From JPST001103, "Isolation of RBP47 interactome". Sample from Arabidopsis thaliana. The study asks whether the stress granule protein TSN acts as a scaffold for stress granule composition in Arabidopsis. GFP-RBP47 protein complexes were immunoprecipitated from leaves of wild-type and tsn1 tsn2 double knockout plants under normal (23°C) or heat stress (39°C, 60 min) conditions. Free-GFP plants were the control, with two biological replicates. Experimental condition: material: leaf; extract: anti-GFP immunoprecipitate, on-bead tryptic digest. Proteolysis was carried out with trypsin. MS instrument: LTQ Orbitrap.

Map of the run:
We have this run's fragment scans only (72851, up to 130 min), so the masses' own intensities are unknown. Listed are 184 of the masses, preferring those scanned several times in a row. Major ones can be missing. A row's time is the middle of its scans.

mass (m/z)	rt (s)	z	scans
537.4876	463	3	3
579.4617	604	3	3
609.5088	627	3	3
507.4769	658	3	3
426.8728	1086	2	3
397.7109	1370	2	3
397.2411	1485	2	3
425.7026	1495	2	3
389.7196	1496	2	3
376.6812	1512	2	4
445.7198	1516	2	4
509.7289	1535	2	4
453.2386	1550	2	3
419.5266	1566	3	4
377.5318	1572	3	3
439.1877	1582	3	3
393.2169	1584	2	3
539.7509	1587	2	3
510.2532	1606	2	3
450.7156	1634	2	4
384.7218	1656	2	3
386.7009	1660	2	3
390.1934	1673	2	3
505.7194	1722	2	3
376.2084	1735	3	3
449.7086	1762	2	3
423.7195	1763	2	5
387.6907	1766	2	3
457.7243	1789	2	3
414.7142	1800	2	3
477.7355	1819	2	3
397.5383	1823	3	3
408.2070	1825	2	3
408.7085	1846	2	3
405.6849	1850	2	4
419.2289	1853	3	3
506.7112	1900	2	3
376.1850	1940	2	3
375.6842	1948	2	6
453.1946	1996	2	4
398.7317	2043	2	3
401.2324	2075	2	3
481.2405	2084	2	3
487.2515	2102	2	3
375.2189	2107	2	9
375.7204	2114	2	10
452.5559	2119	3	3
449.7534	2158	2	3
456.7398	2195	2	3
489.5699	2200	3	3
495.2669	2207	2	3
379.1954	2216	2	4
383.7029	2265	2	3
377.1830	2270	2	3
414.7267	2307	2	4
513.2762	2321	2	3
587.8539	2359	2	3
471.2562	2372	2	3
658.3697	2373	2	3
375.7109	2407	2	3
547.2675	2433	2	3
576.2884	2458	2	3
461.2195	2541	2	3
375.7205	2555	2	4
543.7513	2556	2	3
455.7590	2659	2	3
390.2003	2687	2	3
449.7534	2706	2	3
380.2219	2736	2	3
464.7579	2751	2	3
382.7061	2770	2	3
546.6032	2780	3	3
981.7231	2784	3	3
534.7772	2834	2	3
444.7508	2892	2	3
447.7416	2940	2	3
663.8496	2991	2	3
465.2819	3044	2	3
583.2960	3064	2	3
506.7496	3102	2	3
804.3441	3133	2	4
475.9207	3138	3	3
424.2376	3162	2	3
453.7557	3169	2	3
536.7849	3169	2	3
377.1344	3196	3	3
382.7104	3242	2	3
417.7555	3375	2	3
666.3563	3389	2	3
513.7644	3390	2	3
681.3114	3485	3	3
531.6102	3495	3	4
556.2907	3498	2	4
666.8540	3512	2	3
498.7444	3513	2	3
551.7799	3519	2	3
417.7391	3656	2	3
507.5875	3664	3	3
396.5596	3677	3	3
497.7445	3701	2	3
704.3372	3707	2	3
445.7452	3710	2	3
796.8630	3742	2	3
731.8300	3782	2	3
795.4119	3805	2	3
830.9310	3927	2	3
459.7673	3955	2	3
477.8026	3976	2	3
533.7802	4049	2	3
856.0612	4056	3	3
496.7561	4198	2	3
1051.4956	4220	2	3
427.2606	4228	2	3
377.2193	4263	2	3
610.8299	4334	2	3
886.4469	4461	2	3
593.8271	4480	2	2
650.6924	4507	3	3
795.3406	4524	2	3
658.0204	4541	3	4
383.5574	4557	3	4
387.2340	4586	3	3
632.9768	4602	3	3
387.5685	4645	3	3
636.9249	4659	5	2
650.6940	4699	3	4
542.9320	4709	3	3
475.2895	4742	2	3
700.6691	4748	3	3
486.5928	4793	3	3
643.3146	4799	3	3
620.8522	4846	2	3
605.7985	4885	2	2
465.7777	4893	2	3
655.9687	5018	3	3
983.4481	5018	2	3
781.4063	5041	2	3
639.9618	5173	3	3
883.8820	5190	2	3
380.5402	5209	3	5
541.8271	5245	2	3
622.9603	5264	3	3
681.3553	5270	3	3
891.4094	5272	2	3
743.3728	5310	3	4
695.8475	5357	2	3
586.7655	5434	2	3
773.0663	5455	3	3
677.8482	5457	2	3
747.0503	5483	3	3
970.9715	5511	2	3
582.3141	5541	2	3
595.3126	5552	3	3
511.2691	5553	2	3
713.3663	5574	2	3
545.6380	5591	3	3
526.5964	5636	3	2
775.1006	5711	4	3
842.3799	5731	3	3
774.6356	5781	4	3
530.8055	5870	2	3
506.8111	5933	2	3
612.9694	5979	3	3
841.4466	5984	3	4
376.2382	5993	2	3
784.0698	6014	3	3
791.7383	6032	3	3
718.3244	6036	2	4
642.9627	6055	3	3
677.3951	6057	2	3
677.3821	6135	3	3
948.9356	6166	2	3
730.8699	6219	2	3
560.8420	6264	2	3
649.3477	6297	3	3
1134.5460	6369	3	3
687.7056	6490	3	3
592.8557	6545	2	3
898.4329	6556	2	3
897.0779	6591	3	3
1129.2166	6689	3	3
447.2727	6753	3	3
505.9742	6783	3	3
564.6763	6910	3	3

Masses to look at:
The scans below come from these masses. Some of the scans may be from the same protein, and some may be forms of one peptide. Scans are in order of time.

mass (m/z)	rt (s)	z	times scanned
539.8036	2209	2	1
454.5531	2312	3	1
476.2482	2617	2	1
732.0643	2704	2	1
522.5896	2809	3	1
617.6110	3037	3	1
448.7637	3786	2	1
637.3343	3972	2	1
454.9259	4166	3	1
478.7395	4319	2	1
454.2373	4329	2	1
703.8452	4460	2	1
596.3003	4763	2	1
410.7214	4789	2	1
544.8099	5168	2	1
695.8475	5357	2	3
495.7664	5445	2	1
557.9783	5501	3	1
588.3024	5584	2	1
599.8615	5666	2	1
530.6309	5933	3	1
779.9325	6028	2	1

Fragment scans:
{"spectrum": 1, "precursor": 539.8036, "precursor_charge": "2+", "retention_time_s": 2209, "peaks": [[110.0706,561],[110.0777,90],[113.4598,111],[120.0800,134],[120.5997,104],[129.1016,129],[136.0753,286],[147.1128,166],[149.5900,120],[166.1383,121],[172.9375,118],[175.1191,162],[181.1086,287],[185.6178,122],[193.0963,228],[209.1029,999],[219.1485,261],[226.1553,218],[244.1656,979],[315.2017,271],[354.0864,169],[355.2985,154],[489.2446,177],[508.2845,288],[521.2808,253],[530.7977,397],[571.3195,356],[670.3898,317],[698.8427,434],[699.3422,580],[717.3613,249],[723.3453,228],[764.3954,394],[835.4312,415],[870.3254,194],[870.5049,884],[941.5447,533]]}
Best candidate: HASLVGQAAPK (0.99)
Source protein: Probable nucleolar protein 5-2 (NOP5-2, Q9MAB3)
Peak annotations:
mz,ion
110.0706,immonium H
129.1016,y1-H2O
147.1128,y1
181.1086,a2
209.1029,b2
226.1553,y2-H2O
244.1656,y2
315.2017,y3
508.2845,b5
530.7977,p-H2O²⁺
571.3195,y6
670.3898,y7
764.3954,b8
835.4312,b9
870.5049,y9
941.5447,y10

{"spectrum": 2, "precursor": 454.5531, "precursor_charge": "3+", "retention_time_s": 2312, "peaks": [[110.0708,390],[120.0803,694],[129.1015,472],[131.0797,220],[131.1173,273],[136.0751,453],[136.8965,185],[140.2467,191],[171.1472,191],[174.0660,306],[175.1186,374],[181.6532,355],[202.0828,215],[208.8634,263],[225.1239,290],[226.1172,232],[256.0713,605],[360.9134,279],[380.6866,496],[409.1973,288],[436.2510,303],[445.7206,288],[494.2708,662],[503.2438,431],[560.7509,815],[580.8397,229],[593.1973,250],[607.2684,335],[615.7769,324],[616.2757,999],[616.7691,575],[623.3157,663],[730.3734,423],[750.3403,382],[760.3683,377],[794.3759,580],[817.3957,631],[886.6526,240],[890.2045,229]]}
Best candidate: IQDSTGHEFATR (0.99)
Source protein: Small ribosomal subunit protein eS4z (RPS4A, Q93VH9) (or a close relative)
Peak annotations:
mz,ion
110.0708,immonium H
120.0803,immonium F
175.1186,y1
225.1239,b2-NH3
380.6866,y6²⁺
409.1973,y7²⁺
494.2708,y4
503.2438,y9²⁺
560.7509,y10²⁺
615.7769,y11-H2O²⁺
616.2757,y11-NH3²⁺
623.3157,y5
760.3683,y6
817.3957,y7

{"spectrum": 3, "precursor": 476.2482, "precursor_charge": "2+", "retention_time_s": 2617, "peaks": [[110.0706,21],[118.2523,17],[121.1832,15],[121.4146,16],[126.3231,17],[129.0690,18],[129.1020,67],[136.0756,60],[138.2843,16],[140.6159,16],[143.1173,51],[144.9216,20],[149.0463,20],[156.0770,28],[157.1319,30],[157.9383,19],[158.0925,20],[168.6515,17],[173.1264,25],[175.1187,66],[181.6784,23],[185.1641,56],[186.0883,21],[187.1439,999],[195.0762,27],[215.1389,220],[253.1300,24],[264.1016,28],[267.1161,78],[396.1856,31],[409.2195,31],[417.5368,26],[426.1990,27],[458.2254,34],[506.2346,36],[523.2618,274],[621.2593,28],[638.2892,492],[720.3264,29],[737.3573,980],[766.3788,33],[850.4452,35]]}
Best candidate: TLVDNAYR (0.99)
Source protein: DnaJ and Myb-like DNA-binding domain-containing protein (ATGLSA1, F4J6A8)
Peak annotations:
mz,ion
136.0756,immonium Y
158.0925,y1-NH3
175.1187,y1
186.0883,internal NA
187.1439,a2
215.1389,b2
409.2195,y3
506.2346,y4-NH3
523.2618,y4
621.2593,y5-NH3
638.2892,y5
720.3264,y6-NH3
737.3573,y6
850.4452,y7

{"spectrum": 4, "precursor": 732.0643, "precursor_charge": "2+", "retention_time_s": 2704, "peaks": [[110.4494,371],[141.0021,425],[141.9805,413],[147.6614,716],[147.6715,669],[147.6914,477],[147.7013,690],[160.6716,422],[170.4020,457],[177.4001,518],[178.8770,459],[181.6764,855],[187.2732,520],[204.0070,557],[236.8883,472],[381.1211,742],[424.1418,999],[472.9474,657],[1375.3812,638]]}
Best candidate: unknown

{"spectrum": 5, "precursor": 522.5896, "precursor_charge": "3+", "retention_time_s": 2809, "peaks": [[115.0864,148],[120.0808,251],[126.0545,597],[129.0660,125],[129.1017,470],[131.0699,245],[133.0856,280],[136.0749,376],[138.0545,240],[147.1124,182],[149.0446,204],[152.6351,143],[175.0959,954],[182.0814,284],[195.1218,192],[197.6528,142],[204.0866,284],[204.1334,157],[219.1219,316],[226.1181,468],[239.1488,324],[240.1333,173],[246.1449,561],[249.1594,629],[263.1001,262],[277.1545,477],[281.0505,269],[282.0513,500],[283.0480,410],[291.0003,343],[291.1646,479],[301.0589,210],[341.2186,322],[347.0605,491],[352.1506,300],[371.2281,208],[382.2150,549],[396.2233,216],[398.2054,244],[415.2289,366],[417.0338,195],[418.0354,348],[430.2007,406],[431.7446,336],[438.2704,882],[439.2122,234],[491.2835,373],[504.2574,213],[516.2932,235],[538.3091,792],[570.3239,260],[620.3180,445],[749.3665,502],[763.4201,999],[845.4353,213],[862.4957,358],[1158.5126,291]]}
Best candidate: TKDELTEEESLSGK (0.90)
Source protein: Probable aquaporin PIP2-6 (PIP2-6, Q9ZV07)
Peak annotations:
mz,ion
129.1017,y1-H2O
147.1124,y1
204.1334,y2
246.1449,y5²⁺
291.1646,y3
491.2835,y5
620.3180,y6
749.3665,y7

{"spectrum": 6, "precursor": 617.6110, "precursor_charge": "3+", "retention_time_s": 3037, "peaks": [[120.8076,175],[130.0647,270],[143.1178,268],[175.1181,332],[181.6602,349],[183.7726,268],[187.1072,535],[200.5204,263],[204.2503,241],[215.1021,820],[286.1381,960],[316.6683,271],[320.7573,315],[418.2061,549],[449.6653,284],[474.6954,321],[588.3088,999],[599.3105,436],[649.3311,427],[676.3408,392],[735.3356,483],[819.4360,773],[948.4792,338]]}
Best candidate: VDALGDSQDNTM[Oxidation]GLENR (0.90)
Source protein: Probable nucleolar protein 5-2 (NOP5-2, Q9MAB3)
Peak annotations:
mz,ion
175.1181,y1
187.1072,a2
215.1021,b2
286.1381,b3
418.2061,y3
588.3088,y5
735.3356,y6

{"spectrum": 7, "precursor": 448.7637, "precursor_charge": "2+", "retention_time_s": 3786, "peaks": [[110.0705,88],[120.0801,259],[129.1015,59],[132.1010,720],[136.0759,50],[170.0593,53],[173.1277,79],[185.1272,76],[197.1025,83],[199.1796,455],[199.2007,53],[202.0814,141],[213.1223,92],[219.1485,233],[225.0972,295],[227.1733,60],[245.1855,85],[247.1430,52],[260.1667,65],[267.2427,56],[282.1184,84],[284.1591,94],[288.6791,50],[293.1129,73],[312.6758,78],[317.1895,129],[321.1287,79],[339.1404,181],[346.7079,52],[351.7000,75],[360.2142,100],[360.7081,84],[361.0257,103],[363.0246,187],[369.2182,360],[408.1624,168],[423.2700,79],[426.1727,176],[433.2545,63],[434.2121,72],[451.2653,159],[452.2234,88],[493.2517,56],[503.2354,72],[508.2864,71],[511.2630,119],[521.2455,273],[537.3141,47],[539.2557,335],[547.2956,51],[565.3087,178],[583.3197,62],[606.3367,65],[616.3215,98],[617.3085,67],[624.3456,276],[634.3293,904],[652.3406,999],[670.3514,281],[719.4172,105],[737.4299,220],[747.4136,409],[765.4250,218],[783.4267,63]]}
Best candidate: LISHGGSLL (0.99)
Source protein: Probable nucleolar protein 5-2 (NOP5-2, Q9MAB3) (or a close relative)
Peak annotations:
mz,ion
110.0705,immonium H
132.1010,y1
197.1025,internal SH-CO
199.1796,a2
202.0814,internal GGS
225.0972,internal SH
227.1733,b2
245.1855,y2
282.1184,internal SHG
339.1404,internal SHGG
423.2700,a4
433.2545,b4-H2O
451.2653,b4
508.2864,b5
537.3141,a6
547.2956,b6-H2O
565.3087,b6
583.3197,y6
624.3456,a7
634.3293,b7-H2O
652.3406,b7
670.3514,y7
737.4299,a8
747.4136,b8-H2O
765.4250,b8
783.4267,y8

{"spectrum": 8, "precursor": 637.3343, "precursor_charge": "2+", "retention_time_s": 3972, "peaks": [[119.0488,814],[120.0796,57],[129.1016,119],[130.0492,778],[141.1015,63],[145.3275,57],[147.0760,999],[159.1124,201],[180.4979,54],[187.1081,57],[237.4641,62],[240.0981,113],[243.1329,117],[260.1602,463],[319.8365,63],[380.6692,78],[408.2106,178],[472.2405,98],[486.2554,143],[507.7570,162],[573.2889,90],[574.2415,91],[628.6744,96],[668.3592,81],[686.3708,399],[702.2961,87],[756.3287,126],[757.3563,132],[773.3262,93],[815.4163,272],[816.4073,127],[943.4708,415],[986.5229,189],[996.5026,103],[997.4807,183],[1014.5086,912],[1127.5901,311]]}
Best candidate: KIEDSIEQAIQ (0.99)
Source protein: Heat shock 70 kDa protein 1 (HSP70-1, P22953)
Peak annotations:
mz,ion
130.0492,y1-NH3
147.0760,y1
243.1329,y2-NH3
260.1602,y2
408.2106,b7²⁺
472.2405,b8²⁺
486.2554,b4
507.7570,b9²⁺
573.2889,b5
668.3592,b6-H2O
686.3708,b6
815.4163,b7
943.4708,b8
996.5026,b9-H2O
997.4807,b9-NH3
1014.5086,b9
1127.5901,b10

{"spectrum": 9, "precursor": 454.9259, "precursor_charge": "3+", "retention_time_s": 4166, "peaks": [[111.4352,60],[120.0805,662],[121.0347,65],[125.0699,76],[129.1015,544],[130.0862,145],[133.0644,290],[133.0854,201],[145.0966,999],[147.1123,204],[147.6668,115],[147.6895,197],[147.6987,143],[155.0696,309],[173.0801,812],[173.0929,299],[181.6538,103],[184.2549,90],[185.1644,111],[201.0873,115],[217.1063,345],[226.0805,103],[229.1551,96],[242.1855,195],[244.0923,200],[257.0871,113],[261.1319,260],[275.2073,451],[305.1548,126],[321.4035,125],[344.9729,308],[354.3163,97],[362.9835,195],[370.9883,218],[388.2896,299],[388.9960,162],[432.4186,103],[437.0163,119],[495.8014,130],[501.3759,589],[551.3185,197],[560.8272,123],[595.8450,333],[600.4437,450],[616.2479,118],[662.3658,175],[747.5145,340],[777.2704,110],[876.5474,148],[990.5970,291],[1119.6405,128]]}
Best candidate: TAAENEFVLLKK (0.99)
Peak annotations:
mz,ion
120.0805,immonium F
129.1015,y1-H2O
130.0862,y1-NH3
145.0966,a2
147.1123,y1
173.0929,b2
201.0873,internal AE
226.0805,internal EN-H2O
242.1855,internal LK
244.0923,internal EN
275.2073,y2
388.2896,y3
495.8014,y8²⁺
501.3759,y4
551.3185,y9-H2O²⁺
595.8450,y10²⁺
600.4437,y5
616.2479,b6
747.5145,y6
876.5474,y7
990.5970,y8
1119.6405,y9

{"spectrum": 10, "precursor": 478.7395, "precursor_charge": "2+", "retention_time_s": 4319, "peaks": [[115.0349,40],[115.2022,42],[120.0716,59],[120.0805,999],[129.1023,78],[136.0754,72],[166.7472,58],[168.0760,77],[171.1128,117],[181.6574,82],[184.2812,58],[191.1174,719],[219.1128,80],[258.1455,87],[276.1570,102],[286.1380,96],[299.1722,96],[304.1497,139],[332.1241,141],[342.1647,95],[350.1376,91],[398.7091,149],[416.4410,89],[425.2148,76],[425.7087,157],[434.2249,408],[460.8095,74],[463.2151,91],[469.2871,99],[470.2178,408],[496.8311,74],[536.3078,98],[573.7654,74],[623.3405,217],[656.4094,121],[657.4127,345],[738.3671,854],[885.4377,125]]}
Best candidate: AFDSFLEK (0.99)
Source protein: DnaJ and Myb-like DNA-binding domain-containing protein (ATGLSA1, F4J6A8)
Peak annotations:
mz,ion
120.0805,immonium F
129.1023,y1-H2O
191.1174,a2
219.1128,b2
258.1455,y2-H2O
276.1570,y2
332.1241,internal FDS-H2O
350.1376,internal FDS
536.3078,y4
623.3405,y5
738.3671,y6
885.4377,y7

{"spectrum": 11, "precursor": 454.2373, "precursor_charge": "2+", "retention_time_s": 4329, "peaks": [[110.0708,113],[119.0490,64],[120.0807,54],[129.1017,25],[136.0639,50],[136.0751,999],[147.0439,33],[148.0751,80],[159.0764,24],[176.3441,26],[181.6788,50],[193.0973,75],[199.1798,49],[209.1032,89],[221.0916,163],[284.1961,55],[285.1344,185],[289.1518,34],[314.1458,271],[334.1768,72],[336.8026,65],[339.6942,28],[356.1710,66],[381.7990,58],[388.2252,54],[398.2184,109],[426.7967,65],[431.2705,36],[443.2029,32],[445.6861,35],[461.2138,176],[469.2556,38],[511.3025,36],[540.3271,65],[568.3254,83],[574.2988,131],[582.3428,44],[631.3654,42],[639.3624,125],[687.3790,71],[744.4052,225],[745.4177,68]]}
Best candidate: YGLIFHAS (0.99)
Source protein: Probable nucleolar protein 5-2 (NOP5-2, Q9MAB3) (or a close relative)
Peak annotations:
mz,ion
110.0708,immonium H
120.0807,immonium F
136.0751,immonium Y
159.0764,y2-H2O
193.0973,a2
209.1032,internal HA
221.0916,b2
284.1961,internal GLI
285.1344,internal FH
314.1458,y3
334.1768,b3
356.1710,internal FHA
398.2184,internal IFH
443.2029,y4-H2O
461.2138,y4
469.2556,internal IFHA
511.3025,internal LIFH
574.2988,y5
687.3790,y6
744.4052,y7

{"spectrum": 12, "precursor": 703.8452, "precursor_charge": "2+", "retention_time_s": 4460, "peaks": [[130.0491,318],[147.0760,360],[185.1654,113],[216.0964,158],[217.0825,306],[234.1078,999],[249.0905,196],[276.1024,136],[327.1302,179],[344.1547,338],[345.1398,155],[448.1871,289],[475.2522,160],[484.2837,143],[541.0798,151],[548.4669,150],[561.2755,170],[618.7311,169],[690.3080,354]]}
Best candidate: TM[Oxidation]QALEIELQSQ (0.99)
Source protein: Keratin, type I cytoskeletal 17 (KRT17, Q04695, Homo sapiens) (or a close relative), a common contaminant
Peak annotations:
mz,ion
130.0491,y1-NH3
147.0760,y1
216.0964,y2-H2O
217.0825,y2-NH3
234.1078,y2
249.0905,b2
276.1024,internal M[Oxidation]Q
344.1547,y3-H2O
345.1398,y3-NH3
448.1871,b4
475.2522,y4
561.2755,b5
690.3080,b6

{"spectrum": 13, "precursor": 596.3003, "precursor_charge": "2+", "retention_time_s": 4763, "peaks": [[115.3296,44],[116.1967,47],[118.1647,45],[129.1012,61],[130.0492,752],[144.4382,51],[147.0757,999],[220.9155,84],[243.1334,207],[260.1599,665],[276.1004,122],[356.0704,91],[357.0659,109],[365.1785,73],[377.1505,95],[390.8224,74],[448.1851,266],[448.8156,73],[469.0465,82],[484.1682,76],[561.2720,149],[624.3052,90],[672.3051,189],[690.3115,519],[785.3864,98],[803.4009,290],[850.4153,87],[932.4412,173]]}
Against scan 12, this peptide measures about 215.09 Da lighter. The peaks in common include that scan's b4, b5, b6 and y1. Moved by the same mass: that scan's y4 to 260.1599 (y2 here).
Best candidate: TM[Oxidation]QALEIELQ (0.99)
Source protein: Keratin, type I cytoskeletal 17 (KRT17, Q04695, Homo sapiens) (or a close relative), a common contaminant
Peak annotations:
mz,ion
130.0492,y1-NH3
147.0757,y1
243.1334,y2-NH3
260.1599,y2
276.1004,internal M[Oxidation]Q
377.1505,b3
448.1851,b4
561.2720,b5
672.3051,b6-H2O
690.3115,b6
785.3864,b7-H2O
803.4009,b7
932.4412,b8

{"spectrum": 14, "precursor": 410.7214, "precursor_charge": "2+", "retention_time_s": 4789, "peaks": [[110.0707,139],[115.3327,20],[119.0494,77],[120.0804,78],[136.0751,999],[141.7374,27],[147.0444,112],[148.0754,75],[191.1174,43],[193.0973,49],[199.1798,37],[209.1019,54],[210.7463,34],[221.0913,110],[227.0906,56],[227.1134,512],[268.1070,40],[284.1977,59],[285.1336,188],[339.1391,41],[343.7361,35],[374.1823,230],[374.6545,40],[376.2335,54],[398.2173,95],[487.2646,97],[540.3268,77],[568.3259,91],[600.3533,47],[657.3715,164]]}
Relative to scan 11, the neutral mass is about 87.03 Da lighter. The peaks in common include scan 11's b2. Moved by the same mass: that scan's y3 to 227.1134 (y2 here), y4 to 374.1823 (y3 here), y5 to 487.2646 (y4 here), y6 to 600.3533 (y5 here), y7 to 657.3715 (y6 here).
Best candidate: YGLIFHA (0.99)
Source protein: Probable nucleolar protein 5-2 (NOP5-2, Q9MAB3) (or a close relative)
Peak annotations:
mz,ion
110.0707,immonium H
120.0804,immonium F
136.0751,immonium Y
193.0973,a2
209.1019,y2-H2O
221.0913,b2
227.1134,y2
284.1977,internal GLI
285.1336,internal FH
374.1823,y3
398.2173,internal IFH
487.2646,y4
600.3533,y5
657.3715,y6

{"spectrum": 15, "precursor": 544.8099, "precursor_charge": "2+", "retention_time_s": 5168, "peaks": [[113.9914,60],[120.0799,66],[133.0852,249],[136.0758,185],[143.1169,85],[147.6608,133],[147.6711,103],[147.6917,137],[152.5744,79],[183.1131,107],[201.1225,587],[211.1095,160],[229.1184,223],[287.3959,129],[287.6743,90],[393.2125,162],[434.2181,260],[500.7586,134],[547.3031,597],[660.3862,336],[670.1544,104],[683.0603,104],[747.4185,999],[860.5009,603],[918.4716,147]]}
Best candidate: EVISILMQR (0.99)
Source protein: Small ribosomal subunit protein eS4z (RPS4A, Q93VH9) (or a close relative)
Peak annotations:
mz,ion
201.1225,a2
211.1095,b2-H2O
229.1184,b2
434.2181,y3
547.3031,y4
660.3862,y5
747.4185,y6
860.5009,y7

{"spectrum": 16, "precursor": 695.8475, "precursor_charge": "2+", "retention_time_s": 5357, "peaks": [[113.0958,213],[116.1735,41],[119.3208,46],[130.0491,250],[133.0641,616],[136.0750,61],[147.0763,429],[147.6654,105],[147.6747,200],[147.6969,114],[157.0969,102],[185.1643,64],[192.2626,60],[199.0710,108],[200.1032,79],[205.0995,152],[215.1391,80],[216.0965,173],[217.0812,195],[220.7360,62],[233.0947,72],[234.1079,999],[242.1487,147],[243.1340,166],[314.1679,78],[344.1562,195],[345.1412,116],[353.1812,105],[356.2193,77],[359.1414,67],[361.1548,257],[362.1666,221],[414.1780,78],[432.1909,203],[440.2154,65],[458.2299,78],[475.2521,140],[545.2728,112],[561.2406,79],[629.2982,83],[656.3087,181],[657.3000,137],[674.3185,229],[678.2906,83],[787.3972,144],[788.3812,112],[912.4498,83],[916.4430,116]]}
Against scan 12, this peptide measures about 16.00 Da lighter. The peaks in common include scan 12's y1, y2 and y4. Shifted by that mass: that scan's b2 to 233.0947, b4 to 432.1909, b5 to 545.2728, b6 to 674.3185.
Best candidate: TMQALEIELQSQ (0.99)
Source protein: Keratin, type I cytoskeletal 17 (KRT17, Q04695, Homo sapiens) (or a close relative), a common contaminant
Peak annotations:
mz,ion
130.0491,y1-NH3
147.0763,y1
200.1032,internal QA
205.0995,a2
215.1391,internal LE-CO
216.0965,y2-H2O
217.0812,y2-NH3
233.0947,b2
234.1079,y2
242.1487,internal LQ
243.1340,internal LE
314.1679,internal ALE
344.1562,y3-H2O
345.1412,y3-NH3
356.2193,internal LEI
361.1548,b3
362.1666,y3
414.1780,b4-H2O
432.1909,b4
458.2299,y4-NH3
475.2521,y4
545.2728,b5
656.3087,b6-H2O
657.3000,b6-NH3
674.3185,b6
787.3972,b7
916.4430,b8

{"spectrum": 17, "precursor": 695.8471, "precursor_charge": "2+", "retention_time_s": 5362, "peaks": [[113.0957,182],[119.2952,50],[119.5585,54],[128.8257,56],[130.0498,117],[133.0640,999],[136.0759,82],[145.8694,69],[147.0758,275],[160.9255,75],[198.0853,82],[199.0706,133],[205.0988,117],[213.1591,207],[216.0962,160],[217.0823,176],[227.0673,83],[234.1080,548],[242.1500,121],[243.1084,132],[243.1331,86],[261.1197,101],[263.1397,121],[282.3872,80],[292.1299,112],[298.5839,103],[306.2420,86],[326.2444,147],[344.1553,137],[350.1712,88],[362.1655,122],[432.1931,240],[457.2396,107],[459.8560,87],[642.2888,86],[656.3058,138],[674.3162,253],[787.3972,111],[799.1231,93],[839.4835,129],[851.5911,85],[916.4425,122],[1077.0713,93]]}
Same precursor as scan 16 and at about the same time. Shared peaks include that scan's b4, b6, b7, b8, y1, y2 and y3.
Best candidate: TMQALEIELQSQ (0.99)
Source protein: Keratin, type I cytoskeletal 17 (KRT17, Q04695, Homo sapiens) (or a close relative), a common contaminant
Peak annotations:
mz,ion
130.0498,y1-NH3
147.0758,y1
205.0988,a2
216.0962,y2-H2O
217.0823,y2-NH3
234.1080,y2
242.1500,internal LQ
243.1331,internal LE
344.1553,y3-H2O
362.1655,y3
432.1931,b4
457.2396,y4-H2O
656.3058,b6-H2O
674.3162,b6
787.3972,b7
916.4425,b8

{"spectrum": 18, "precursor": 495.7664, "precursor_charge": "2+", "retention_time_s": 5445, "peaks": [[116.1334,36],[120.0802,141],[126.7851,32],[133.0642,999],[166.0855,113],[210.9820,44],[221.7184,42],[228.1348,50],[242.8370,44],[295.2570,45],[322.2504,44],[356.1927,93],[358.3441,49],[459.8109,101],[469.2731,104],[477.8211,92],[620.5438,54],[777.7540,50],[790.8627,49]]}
Best candidate: VQQLLQDF (0.98)
Source protein: Heat shock 70 kDa protein 1 (HSP70-1, P22953) (or a close relative)
Peak annotations:
mz,ion
120.0802,immonium F
166.0855,y1
228.1348,b2
356.1927,b3
469.2731,b4

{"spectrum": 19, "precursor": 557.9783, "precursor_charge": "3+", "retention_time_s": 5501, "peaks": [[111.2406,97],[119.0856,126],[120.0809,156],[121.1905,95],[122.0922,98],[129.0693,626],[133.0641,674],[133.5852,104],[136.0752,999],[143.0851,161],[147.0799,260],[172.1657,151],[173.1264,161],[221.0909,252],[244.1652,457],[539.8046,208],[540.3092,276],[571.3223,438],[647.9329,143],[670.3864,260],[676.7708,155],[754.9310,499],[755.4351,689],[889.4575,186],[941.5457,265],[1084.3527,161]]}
Relative to scan 1, this peptide measures about 593.32 Da heavier. Shared peaks include scan 1's y2, y6, y7 and y10.
Best candidate: YGLIFHASLVGQAAPK (0.99)
Source protein: Probable nucleolar protein 5-2 (NOP5-2, Q9MAB3)
Peak annotations:
mz,ion
120.0809,immonium F
136.0752,immonium Y
221.0909,b2
244.1652,y2
539.8046,y11²⁺
540.3092,y11²⁺+i
571.3223,y6
670.3864,y7
754.9310,y15²⁺
755.4351,y15²⁺+i
889.4575,b8
941.5457,y10

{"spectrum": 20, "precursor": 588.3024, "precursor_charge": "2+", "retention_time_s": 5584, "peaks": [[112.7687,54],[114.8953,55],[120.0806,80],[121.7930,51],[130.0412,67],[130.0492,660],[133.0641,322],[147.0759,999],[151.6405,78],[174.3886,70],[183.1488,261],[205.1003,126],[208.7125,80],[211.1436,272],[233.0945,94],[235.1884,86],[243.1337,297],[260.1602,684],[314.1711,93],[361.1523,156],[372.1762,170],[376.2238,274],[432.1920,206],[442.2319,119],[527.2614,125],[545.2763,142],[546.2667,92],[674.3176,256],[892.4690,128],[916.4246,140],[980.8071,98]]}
Compared with scan 13, the neutral mass is about 16.00 Da lighter. Recurring here: that scan's y1 and y2. Moved by the same mass: scan 13's b3 to 361.1523, b4 to 432.1920, b5 to 545.2763, b6 to 674.3176.
Best candidate: TMQALEIELQ (0.99)
Source protein: Keratin, type I cytoskeletal 17 (KRT17, Q04695, Homo sapiens) (or a close relative), a common contaminant
Peak annotations:
mz,ion
130.0492,y1-NH3
147.0759,y1
205.1003,a2
233.0945,b2
243.1337,y2-NH3
260.1602,y2
314.1711,internal ALE
361.1523,b3
372.1762,y3-NH3
432.1920,b4
442.2319,internal QALE
527.2614,b5-H2O
545.2763,b5
674.3176,b6

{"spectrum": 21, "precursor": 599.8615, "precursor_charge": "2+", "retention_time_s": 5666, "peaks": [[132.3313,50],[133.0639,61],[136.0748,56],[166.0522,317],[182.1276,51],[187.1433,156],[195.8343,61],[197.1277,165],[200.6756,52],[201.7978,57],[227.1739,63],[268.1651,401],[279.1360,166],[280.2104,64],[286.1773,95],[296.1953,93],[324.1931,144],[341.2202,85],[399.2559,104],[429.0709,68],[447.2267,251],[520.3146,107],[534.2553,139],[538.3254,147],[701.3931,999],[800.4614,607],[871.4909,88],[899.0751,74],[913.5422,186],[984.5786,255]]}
Best candidate: LTALVGELVGAR (0.90)
Source protein: Probable nucleolar protein 5-2 (NOP5-2, Q9MAB3) (or a close relative)
Peak annotations:
mz,ion
187.1433,a2
197.1277,b2-H2O
268.1651,b3-H2O
286.1773,b3
341.2202,internal ALVG
399.2559,b4
701.3931,y7
800.4614,y8
913.5422,y9
984.5786,y10

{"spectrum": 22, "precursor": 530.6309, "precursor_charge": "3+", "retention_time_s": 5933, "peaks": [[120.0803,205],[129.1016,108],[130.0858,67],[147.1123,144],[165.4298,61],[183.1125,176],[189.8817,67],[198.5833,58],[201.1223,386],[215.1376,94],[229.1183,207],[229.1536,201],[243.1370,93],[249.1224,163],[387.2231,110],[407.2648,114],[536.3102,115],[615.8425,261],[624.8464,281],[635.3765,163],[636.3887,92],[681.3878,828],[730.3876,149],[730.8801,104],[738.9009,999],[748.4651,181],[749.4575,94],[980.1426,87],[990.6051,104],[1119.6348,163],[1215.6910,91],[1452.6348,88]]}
Best candidate: LDLEENKIVEFIK (0.99)
Source protein: Small ribosomal subunit protein eS4z (RPS4A, Q93VH9) (or a close relative)
Peak annotations:
mz,ion
120.0803,immonium F
129.1016,y1-H2O
130.0858,y1-NH3
147.1123,y1
201.1223,a2
229.1183,b2
407.2648,y3
536.3102,y4
615.8425,y10-H2O²⁺
624.8464,y10²⁺
635.3765,y5
681.3878,y11²⁺
730.3876,y12-NH3²⁺
738.9009,y12²⁺
748.4651,y6
990.6051,y8
1119.6348,y9

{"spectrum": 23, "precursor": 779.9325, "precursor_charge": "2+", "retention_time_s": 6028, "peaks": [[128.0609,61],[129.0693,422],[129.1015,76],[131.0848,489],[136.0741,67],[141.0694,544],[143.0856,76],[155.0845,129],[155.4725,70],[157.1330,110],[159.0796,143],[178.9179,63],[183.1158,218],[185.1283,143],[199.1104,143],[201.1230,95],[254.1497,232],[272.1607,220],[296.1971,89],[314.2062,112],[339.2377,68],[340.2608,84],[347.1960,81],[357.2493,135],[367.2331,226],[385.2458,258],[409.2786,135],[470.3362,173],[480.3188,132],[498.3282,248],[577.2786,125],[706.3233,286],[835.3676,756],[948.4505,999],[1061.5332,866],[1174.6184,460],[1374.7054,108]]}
Best candidate: LASLLLLEETEEAK (0.99)
Source protein: DnaJ and Myb-like DNA-binding domain-containing protein (ATGLSA1, F4J6A8)
Peak annotations:
mz,ion
129.1015,y1-H2O
157.1330,a2
185.1283,b2
201.1230,y2-NH3
254.1497,b3-H2O
272.1607,b3
296.1971,internal SLL-H2O
314.2062,internal SLL
340.2608,internal LLL
347.1960,y3
357.2493,a4
367.2331,b4-H2O
385.2458,b4
470.3362,a5
480.3188,b5-H2O
498.3282,b5
577.2786,y5
706.3233,y6
835.3676,y7
948.4505,y8
1061.5332,y9
1174.6184,y10

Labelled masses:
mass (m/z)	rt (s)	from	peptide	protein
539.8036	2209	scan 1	HASLVGQAAPK	NOP5-2
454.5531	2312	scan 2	IQDSTGHEFATR	RPS4A (or a close relative)
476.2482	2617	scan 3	TLVDNAYR	ATGLSA1
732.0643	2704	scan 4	unlabelled	-
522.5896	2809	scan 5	TKDELTEEESLSGK	PIP2-6
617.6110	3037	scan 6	VDALGDSQDNTM[Oxidation]GLENR	NOP5-2
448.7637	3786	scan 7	LISHGGSLL	NOP5-2 (or a close relative)
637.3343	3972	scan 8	KIEDSIEQAIQ	HSP70-1
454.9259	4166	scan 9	TAAENEFVLLKK	-
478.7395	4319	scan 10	AFDSFLEK	ATGLSA1
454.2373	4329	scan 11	YGLIFHAS	NOP5-2 (or a close relative)
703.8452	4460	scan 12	TM[Oxidation]QALEIELQSQ	KRT17 of Homo sapiens (or a close relative), a contaminant
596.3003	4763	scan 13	TM[Oxidation]QALEIELQ	KRT17 of Homo sapiens (or a close relative), a contaminant
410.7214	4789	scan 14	YGLIFHA	NOP5-2 (or a close relative)
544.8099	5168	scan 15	EVISILMQR	RPS4A (or a close relative)
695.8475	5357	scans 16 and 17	TMQALEIELQSQ	KRT17 of Homo sapiens (or a close relative), a contaminant
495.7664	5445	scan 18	VQQLLQDF	HSP70-1 (or a close relative)
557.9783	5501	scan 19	YGLIFHASLVGQAAPK	NOP5-2
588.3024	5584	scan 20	TMQALEIELQ	KRT17 of Homo sapiens (or a close relative), a contaminant
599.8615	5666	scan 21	LTALVGELVGAR	NOP5-2 (or a close relative)
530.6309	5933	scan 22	LDLEENKIVEFIK	RPS4A (or a close relative)
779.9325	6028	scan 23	LASLLLLEETEEAK	ATGLSA1

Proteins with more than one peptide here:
- Scans 1, 6, 7, 11, 14, 19 and 21: 7 peptides of Probable nucleolar protein 5-2 (NOP5-2, Q9MAB3). These scans cover residues 285-305, 337-352 and 371-387 of its 533 residues. 4 of the peptides could also come from a close relative.
- Scans 2, 15 and 22: 3 peptides of Small ribosomal subunit protein eS4z (RPS4A, Q93VH9). These scans cover residues 60-68, 162-174 and 210-221 of its 261 residues. Each could also come from a close relative.
- Scans 3, 10 and 23: 3 peptides of DnaJ and Myb-like DNA-binding domain-containing protein (ATGLSA1, F4J6A8). These scans cover residues 134-147, 286-293 and 522-529 of its 647 residues.
- Scans 8 and 18: 2 peptides of Heat shock 70 kDa protein 1 (HSP70-1, P22953). These scans cover residues 352-359 and 575-585 of its 651 residues. 1 of the peptides could also come from a close relative.
- Scans 12, 13, 16, 17 and 20: 2 peptides of Keratin, type I cytoskeletal 17 (KRT17, Q04695, Homo sapiens), a common contaminant. These scans cover residues 306-317 of its 432 residues.